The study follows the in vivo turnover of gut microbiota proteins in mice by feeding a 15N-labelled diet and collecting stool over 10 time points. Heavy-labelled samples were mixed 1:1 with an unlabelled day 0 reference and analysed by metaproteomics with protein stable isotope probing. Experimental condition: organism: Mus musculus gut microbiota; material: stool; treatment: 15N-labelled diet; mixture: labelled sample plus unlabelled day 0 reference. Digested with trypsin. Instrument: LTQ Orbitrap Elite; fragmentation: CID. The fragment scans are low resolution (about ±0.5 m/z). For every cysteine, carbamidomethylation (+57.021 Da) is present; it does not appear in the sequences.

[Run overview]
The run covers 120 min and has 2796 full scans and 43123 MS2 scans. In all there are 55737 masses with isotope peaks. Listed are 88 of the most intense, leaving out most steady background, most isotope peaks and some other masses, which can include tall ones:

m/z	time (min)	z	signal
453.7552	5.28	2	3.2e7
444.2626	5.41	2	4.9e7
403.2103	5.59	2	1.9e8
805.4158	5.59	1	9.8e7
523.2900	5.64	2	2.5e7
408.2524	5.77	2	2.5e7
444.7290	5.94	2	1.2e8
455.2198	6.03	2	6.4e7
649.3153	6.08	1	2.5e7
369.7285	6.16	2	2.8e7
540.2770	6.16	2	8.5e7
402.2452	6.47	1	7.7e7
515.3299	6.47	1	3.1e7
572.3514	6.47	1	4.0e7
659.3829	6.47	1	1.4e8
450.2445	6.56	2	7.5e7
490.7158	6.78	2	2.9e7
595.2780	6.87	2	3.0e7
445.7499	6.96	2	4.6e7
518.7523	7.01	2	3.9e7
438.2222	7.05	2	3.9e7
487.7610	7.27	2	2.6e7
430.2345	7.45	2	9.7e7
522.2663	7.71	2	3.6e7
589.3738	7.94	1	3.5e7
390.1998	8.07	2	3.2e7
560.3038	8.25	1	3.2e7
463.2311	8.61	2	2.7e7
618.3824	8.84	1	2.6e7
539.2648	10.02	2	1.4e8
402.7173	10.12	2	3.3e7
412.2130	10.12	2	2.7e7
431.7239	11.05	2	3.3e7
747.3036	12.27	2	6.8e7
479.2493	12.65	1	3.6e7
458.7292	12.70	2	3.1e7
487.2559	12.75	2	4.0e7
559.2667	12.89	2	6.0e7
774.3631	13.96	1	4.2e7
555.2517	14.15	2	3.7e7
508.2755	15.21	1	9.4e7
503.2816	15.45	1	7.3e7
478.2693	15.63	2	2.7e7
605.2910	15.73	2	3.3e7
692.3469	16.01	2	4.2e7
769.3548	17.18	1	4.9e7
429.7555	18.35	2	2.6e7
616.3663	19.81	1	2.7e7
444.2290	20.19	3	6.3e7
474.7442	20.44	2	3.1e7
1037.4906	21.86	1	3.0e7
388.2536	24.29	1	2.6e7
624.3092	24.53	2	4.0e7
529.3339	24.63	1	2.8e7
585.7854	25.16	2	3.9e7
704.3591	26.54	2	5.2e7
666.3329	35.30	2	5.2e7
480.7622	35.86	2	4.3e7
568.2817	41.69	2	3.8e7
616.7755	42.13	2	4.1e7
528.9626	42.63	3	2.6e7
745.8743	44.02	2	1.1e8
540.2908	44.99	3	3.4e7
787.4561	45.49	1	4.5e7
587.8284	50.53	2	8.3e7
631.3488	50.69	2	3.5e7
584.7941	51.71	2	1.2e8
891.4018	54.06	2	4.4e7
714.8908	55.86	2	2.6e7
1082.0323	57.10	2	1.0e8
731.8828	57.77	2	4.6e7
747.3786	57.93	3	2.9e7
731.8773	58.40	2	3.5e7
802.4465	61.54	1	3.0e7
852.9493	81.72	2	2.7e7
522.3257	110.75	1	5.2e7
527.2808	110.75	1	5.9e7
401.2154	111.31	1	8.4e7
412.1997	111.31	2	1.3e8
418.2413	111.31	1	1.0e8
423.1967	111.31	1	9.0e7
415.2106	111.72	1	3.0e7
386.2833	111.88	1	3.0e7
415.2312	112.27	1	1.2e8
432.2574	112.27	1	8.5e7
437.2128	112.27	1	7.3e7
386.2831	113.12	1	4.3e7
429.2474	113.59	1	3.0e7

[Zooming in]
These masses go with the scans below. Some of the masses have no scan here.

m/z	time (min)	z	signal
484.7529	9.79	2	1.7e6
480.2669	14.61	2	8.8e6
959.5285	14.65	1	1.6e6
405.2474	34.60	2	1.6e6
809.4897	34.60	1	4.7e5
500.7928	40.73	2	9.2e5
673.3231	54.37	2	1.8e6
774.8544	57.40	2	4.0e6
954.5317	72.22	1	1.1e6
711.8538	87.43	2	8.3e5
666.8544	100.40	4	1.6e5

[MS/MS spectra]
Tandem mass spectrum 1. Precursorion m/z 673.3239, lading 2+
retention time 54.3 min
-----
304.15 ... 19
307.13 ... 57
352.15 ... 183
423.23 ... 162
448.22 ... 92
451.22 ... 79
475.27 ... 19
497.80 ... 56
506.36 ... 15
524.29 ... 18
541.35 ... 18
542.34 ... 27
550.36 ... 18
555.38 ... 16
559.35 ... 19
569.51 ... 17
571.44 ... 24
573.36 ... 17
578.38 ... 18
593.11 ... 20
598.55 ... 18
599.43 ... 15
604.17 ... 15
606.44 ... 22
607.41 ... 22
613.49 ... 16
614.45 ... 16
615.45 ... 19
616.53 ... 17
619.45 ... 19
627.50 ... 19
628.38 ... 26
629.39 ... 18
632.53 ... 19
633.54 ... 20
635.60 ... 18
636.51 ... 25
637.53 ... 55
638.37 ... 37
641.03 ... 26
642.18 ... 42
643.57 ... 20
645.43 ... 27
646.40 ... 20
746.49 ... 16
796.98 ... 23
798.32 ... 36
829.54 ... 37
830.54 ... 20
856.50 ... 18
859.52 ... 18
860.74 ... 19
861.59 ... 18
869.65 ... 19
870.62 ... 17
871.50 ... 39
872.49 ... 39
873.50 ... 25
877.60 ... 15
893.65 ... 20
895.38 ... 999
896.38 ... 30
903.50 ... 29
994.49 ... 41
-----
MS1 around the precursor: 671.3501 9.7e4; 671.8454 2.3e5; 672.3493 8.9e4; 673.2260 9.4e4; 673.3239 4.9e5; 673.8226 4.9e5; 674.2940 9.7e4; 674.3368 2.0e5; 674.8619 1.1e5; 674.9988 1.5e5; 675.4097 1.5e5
Fragment assignments: 798.32 = y6; 895.38 = y7; 448.22 = y7++; 994.49 = y8; 497.80 = y8++; 571.44 = y9++; 352.15 = b3; 451.22 = b4; 871.50 = b7; 423.23 = a4; 896.38 = y7 13C
Assignment: FGFVPCYVNSR 0.99

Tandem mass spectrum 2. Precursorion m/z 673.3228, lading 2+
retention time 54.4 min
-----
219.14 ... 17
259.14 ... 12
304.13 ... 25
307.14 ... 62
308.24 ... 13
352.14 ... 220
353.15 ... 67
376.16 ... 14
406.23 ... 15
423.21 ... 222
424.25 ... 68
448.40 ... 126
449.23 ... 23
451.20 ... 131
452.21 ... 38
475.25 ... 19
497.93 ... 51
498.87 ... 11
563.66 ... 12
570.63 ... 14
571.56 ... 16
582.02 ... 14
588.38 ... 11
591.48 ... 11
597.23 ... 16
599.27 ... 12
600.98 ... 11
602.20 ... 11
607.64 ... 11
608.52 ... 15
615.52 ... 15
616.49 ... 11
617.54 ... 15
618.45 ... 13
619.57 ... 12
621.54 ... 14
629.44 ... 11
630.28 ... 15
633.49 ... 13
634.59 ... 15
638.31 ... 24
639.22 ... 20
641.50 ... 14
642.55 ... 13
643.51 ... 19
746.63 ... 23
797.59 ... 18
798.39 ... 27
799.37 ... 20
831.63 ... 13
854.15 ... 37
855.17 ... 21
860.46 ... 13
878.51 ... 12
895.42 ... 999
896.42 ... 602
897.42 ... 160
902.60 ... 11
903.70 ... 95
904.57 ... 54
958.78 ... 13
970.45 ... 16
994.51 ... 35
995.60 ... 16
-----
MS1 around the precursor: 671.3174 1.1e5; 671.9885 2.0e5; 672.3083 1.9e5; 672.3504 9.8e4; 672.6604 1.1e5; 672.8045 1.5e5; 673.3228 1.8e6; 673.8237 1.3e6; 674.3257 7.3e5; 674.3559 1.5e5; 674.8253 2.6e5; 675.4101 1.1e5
Same precursor as scan 1 and at about the same time. Shared peaks include that scan's b3, b4, y6, y7, y7++, y8 and y8++.
Fragment assignments: 638.31 = y5; 798.39 = y6; 895.42 = y7; 448.40 = y7++; 994.51 = y8; 497.93 = y8++; 352.14 = b3; 451.20 = b4; 423.21 = a4; 353.15 = b3 13C; 452.21 = b4 13C; 896.42 = y7 13C; 995.60 = y8 13C
Assignment: FGFVPCYVNSR 0.99

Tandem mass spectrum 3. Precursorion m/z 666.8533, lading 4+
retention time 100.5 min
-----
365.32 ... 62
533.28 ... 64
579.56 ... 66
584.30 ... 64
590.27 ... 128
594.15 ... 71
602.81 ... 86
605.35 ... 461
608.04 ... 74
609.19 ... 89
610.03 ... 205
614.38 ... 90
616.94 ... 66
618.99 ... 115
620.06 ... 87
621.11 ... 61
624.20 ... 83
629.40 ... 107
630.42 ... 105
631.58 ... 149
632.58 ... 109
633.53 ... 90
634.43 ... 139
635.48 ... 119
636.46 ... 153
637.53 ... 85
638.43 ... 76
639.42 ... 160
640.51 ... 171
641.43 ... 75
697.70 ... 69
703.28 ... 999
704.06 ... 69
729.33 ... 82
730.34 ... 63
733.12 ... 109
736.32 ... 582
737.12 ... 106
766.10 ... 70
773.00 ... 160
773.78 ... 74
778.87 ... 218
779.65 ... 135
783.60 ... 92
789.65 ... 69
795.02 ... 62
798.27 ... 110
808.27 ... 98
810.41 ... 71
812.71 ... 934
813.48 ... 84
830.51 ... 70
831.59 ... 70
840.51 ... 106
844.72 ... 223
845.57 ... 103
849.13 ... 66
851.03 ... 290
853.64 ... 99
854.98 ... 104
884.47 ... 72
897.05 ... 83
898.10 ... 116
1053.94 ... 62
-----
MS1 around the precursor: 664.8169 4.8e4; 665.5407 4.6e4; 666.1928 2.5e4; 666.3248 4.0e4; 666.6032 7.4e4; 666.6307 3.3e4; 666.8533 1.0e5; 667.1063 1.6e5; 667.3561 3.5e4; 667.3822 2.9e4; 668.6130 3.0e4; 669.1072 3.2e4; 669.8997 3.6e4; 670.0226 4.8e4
Fragment assignments: 533.28 = y4; 729.33 = y6; 365.32 = y6++; 618.99 = y10++; 733.12 = y12++; 703.28 = y17+++; 736.32 = y18+++; 808.27 = y20+++; 851.03 = y21+++; 614.38 = y5-H2O
Assignment: LQSEVWDVLEEVIKEHPVMLNR selected as M+1 0.99

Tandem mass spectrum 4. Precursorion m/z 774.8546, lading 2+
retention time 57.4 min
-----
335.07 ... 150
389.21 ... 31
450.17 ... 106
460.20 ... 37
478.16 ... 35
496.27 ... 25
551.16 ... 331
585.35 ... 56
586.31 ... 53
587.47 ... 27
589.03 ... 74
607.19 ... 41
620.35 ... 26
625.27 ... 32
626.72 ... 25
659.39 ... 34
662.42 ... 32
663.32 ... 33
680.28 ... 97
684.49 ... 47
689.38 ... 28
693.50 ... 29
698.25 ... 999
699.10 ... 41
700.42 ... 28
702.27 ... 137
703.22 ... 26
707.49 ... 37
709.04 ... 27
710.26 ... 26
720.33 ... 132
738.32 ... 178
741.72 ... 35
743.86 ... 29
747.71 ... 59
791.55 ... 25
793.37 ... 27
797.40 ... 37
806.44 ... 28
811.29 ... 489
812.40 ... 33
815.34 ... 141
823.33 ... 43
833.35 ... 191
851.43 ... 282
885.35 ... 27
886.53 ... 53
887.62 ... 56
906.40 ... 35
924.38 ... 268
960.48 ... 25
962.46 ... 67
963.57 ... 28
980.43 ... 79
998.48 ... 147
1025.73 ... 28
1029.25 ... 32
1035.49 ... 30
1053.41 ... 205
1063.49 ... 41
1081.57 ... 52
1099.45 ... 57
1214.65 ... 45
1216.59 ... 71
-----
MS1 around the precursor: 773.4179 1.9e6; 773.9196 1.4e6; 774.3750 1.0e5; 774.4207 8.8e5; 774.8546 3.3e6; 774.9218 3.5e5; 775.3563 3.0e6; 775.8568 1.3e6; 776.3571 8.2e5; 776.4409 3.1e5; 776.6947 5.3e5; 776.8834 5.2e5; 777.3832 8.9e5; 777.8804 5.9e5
Fragment assignments: 335.07 = y2; 450.17 = y3; 551.16 = y4; 698.25 = y5; 811.29 = y6; 924.38 = y7; 1053.41 = y8; 1216.59 = y9; 496.27 = b5; 625.27 = b6; 738.32 = b7; 851.43 = b8; 998.48 = b9; 1099.45 = b10; 1214.65 = b11; 680.28 = y5-H2O; 793.37 = y6-H2O; 906.40 = y7-H2O; 1035.49 = y8-H2O; 478.16 = b5-H2O; 607.19 = b6-H2O; 720.33 = b7-H2O; 833.35 = b8-H2O; 980.43 = b9-H2O; 1081.57 = b10-H2O; 823.33 = a8; 699.10 = y5 13C; 812.40 = y6 13C
Assignment: GSSTYELIFTDCR 0.99

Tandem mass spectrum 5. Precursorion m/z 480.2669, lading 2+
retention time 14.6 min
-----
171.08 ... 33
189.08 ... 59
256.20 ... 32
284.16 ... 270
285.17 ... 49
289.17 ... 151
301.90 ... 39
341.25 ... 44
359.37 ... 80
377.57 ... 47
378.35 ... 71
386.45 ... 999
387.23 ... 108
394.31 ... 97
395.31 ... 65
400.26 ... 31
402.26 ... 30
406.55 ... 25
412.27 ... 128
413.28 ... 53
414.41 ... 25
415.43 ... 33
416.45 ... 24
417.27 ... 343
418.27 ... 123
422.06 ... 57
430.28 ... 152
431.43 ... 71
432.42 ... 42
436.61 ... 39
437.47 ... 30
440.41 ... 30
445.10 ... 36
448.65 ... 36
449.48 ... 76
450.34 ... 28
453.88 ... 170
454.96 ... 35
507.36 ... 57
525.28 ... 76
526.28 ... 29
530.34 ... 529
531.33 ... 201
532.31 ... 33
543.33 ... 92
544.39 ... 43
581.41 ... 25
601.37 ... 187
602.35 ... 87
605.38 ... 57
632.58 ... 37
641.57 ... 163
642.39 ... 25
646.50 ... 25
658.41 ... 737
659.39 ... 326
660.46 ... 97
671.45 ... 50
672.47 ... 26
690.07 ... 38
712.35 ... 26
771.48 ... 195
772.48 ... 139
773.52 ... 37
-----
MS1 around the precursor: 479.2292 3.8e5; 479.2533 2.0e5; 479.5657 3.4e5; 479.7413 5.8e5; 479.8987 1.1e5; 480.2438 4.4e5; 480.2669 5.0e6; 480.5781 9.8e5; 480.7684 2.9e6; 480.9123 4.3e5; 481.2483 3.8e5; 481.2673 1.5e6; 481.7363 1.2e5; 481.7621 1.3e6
Fragment assignments: 289.17 = y2; 417.27 = y3; 530.34 = y4; 601.37 = y5; 658.41 = y6; 771.48 = y7; 386.45 = y7++; 189.08 = b2; 359.37 = b4; 430.28 = b5; 543.33 = b6; 671.45 = b7; 400.26 = y3-NH3; 171.08 = b2-H2O; 284.16 = b3-H2O; 341.25 = b4-H2O; 412.27 = b5-H2O; 525.28 = b6-H2O; 402.26 = a5; 418.27 = y3 13C; 526.28 = b6-H2O 13C; 531.33 = y4 13C; 544.39 = b6 13C; 602.35 = y5 13C; 659.39 = y6 13C; 672.47 = b7 13C
Assignment: STLGALQNR 0.99

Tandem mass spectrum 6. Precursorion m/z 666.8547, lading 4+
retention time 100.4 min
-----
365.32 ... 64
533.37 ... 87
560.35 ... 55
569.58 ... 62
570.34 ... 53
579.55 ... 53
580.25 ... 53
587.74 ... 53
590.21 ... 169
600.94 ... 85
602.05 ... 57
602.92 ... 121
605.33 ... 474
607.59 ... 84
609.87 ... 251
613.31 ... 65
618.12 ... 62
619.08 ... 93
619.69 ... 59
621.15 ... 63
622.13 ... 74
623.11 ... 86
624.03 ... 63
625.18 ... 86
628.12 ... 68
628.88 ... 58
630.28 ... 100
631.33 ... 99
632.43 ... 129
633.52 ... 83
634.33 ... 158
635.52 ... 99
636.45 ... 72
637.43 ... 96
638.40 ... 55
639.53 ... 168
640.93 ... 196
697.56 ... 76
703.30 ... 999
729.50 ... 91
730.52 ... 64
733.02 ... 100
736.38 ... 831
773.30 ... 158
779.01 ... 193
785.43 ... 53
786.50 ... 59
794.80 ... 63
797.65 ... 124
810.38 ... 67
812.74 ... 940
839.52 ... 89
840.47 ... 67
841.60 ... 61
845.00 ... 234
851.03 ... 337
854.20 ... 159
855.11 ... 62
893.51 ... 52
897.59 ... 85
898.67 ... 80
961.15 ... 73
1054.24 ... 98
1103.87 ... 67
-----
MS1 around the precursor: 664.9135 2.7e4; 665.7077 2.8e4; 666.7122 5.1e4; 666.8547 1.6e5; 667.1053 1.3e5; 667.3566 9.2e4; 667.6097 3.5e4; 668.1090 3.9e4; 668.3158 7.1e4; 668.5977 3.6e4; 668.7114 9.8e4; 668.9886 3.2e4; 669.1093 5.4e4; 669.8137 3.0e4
Fragment assignments: 533.37 = y4; 632.43 = y5; 729.50 = y6; 365.32 = y6++; 619.08 = y10++; 733.02 = y12++; 797.65 = y13++; 854.20 = y14++; 602.92 = y15+++; 961.15 = y16++; 1054.24 = y17++; 703.30 = y17+++; 1103.87 = y18++; 736.38 = y18+++; 851.03 = y21+++
Assignment: LQSEVWDVLEEVIKEHPVMLNR selected as M+1 0.99

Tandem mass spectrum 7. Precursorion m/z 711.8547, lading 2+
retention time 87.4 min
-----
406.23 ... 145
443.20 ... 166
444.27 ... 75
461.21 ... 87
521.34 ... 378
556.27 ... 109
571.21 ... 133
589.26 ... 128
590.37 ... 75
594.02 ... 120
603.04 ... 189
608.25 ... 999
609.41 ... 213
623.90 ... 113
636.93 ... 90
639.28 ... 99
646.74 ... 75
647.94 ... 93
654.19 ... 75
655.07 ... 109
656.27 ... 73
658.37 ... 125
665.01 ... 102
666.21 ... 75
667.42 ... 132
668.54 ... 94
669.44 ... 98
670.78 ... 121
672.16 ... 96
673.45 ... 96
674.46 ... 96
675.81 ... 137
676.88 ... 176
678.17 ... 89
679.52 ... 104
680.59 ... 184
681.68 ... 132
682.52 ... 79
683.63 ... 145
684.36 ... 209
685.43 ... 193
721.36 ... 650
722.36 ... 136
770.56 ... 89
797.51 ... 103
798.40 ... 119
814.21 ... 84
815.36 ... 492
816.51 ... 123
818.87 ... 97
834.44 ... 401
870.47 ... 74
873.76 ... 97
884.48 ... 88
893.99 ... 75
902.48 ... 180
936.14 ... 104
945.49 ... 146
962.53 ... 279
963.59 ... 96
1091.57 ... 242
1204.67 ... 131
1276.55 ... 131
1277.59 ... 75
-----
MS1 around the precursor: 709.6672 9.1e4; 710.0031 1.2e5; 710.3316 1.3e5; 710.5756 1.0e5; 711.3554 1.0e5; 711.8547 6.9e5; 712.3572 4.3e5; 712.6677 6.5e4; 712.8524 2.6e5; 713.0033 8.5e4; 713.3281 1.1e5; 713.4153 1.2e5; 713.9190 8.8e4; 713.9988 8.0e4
Fragment assignments: 406.23 = y3; 521.34 = y4; 608.25 = y5; 721.36 = y6; 834.44 = y7; 962.53 = y8; 1091.57 = y9; 1204.67 = y10; 603.04 = y10++; 461.21 = b4; 589.26 = b5; 815.36 = b7; 902.48 = b8; 1276.55 = b11; 945.49 = y8-NH3; 443.20 = b4-H2O; 571.21 = b5-H2O; 684.36 = b6-H2O; 797.51 = b7-H2O; 798.40 = b7-NH3; 884.48 = b8-H2O; 609.41 = y5 13C; 722.36 = y6 13C; 816.51 = b7 13C; 963.59 = y8 13C; 1277.59 = b11 13C
Assignment: SMLEQILSDMQK 0.99

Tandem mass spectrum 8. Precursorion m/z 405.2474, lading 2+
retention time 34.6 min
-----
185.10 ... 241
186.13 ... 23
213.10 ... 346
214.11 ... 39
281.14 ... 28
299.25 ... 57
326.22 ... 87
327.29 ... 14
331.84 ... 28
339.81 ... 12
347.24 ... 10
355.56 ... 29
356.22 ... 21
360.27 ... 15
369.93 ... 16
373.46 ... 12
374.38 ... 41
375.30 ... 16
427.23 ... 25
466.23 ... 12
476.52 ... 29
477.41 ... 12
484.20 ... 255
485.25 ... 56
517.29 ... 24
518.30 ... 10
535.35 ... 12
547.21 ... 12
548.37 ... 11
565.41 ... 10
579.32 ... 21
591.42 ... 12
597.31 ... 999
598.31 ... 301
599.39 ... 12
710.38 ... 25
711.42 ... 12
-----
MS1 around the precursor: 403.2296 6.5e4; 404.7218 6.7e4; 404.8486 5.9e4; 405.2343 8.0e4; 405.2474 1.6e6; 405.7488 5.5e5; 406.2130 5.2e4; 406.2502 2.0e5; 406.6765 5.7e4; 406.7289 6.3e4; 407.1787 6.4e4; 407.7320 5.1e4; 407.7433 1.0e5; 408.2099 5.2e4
Fragment assignments: 356.22 = y3; 427.23 = y4; 484.20 = y5; 597.31 = y6; 299.25 = y6++; 710.38 = y7; 213.10 = b2; 326.22 = b3; 579.32 = y6-H2O; 185.10 = a2; 485.25 = y5 13C; 598.31 = y6 13C; 711.42 = y7 13C
Assignment: VLLGAHSL 0.99

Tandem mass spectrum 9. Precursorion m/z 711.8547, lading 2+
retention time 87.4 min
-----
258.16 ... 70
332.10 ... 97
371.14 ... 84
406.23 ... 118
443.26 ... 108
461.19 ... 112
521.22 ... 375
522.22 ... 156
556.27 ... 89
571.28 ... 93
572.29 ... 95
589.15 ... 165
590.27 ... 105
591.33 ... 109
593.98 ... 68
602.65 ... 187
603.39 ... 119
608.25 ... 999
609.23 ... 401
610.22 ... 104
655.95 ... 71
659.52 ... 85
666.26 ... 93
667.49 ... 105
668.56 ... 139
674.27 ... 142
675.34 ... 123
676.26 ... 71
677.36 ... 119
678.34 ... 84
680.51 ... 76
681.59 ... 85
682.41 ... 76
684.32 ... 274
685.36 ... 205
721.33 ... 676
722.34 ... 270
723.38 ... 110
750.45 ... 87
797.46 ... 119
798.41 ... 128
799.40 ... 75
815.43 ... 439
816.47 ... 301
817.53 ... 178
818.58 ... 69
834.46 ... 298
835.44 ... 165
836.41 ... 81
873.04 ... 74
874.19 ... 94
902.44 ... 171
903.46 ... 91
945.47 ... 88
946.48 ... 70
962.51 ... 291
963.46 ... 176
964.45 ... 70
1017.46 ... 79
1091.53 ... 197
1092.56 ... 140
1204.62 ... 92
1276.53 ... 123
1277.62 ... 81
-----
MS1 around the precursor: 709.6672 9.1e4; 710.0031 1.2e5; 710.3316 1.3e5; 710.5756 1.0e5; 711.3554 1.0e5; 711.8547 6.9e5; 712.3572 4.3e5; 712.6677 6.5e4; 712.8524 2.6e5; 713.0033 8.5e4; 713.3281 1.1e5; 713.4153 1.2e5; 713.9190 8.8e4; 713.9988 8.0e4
The same precursor as scan 7 and at about the same time. Recurring here: scan 7's y3, y4, y5, y6, y7, y8, y9 and y10.
Fragment assignments: 406.23 = y3; 521.22 = y4; 608.25 = y5; 721.33 = y6; 834.46 = y7; 962.51 = y8; 1091.53 = y9; 1204.62 = y10; 668.56 = y11++; 332.10 = b3; 461.19 = b4; 589.15 = b5; 815.43 = b7; 902.44 = b8; 1017.46 = b9; 1276.53 = b11; 258.16 = y2-NH3; 945.47 = y8-NH3; 593.98 = y10-H2O++; 443.26 = b4-H2O; 571.28 = b5-H2O; 572.29 = b5-NH3; 684.32 = b6-H2O; 797.46 = b7-H2O; 798.41 = b7-NH3; 522.22 = y4 13C; 609.23 = y5 13C; 722.34 = y6 13C; 799.40 = b7-NH3 13C; 835.44 = y7 13C; 903.46 = b8 13C; 963.46 = y8 13C; 1092.56 = y9 13C; 1277.62 = b11 13C
Assignment: SMLEQILSDMQK 0.99

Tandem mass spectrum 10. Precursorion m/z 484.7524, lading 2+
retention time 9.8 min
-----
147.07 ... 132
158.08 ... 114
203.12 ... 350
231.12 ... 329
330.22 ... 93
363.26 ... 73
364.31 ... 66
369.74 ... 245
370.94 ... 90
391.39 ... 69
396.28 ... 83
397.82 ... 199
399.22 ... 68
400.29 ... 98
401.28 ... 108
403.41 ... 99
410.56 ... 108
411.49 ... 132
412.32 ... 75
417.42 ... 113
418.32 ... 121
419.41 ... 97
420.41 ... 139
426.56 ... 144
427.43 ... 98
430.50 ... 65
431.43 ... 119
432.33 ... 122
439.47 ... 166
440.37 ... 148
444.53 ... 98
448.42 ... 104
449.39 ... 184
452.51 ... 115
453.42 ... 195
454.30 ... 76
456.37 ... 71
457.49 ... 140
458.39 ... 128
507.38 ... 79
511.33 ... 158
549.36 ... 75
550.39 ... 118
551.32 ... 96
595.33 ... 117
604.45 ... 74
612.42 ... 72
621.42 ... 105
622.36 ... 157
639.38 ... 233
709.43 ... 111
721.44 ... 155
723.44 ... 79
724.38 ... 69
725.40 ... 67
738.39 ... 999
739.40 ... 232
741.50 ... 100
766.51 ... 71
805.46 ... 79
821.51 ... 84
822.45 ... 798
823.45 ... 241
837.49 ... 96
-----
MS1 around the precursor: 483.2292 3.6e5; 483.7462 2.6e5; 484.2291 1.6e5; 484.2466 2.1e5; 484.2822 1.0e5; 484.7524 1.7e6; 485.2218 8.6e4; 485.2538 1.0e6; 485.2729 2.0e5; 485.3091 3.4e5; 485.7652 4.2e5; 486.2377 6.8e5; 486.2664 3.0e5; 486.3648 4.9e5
Fragment assignments: 147.07 = y1; 511.33 = y4; 639.38 = y5; 738.39 = y6; 369.74 = y6++; 837.49 = y7; 231.12 = b2; 330.22 = b3; 595.33 = b5; 709.43 = b6; 822.45 = b7; 622.36 = y5-NH3; 805.46 = b7-NH3; 203.12 = a2; 739.40 = y6 13C; 823.45 = b7 13C
Assignment: MVVQHNLQ 0.99

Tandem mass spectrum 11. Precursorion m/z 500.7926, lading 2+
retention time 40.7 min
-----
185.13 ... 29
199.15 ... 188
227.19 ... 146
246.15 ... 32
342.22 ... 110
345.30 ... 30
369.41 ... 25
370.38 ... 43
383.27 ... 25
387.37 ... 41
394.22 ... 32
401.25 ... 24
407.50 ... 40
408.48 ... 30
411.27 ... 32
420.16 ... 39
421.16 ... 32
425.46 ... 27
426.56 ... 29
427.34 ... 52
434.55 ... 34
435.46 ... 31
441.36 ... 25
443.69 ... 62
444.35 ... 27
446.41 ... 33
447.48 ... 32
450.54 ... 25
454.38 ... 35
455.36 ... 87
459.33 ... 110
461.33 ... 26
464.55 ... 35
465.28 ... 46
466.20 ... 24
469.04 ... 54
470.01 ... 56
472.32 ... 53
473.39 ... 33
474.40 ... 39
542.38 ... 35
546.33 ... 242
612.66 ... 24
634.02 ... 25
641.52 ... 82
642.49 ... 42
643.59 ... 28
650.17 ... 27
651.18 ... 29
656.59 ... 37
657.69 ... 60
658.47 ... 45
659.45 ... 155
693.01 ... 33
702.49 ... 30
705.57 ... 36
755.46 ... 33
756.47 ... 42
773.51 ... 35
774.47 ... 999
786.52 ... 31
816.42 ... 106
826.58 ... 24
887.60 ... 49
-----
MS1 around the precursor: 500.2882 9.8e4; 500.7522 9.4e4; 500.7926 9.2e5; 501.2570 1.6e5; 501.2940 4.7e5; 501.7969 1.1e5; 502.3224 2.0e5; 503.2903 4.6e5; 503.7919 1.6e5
Fragment assignments: 246.15 = y2; 345.30 = y3; 459.33 = y4; 546.33 = y5; 659.45 = y6; 774.47 = y7; 887.60 = y8; 227.19 = b2; 342.22 = b3; 455.36 = b4; 542.38 = b5; 755.46 = b7; 826.58 = b8; 641.52 = y6-H2O; 756.47 = y7-H2O; 199.15 = a2
Assignment: IIDLSNVAR 0.99

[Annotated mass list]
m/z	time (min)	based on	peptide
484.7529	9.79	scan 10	MVVQHNLQ
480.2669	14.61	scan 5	STLGALQNR
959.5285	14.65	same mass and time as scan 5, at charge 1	STLGALQNR
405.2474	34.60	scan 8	VLLGAHSL
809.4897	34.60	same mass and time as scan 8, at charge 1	VLLGAHSL
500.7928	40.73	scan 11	IIDLSNVAR
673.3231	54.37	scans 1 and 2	FGFVPCYVNSR
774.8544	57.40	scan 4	GSSTYELIFTDCR
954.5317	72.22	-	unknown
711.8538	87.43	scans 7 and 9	SMLEQILSDMQK
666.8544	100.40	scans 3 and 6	LQSEVWDVLEEVIKEHPVMLNR selected as M+1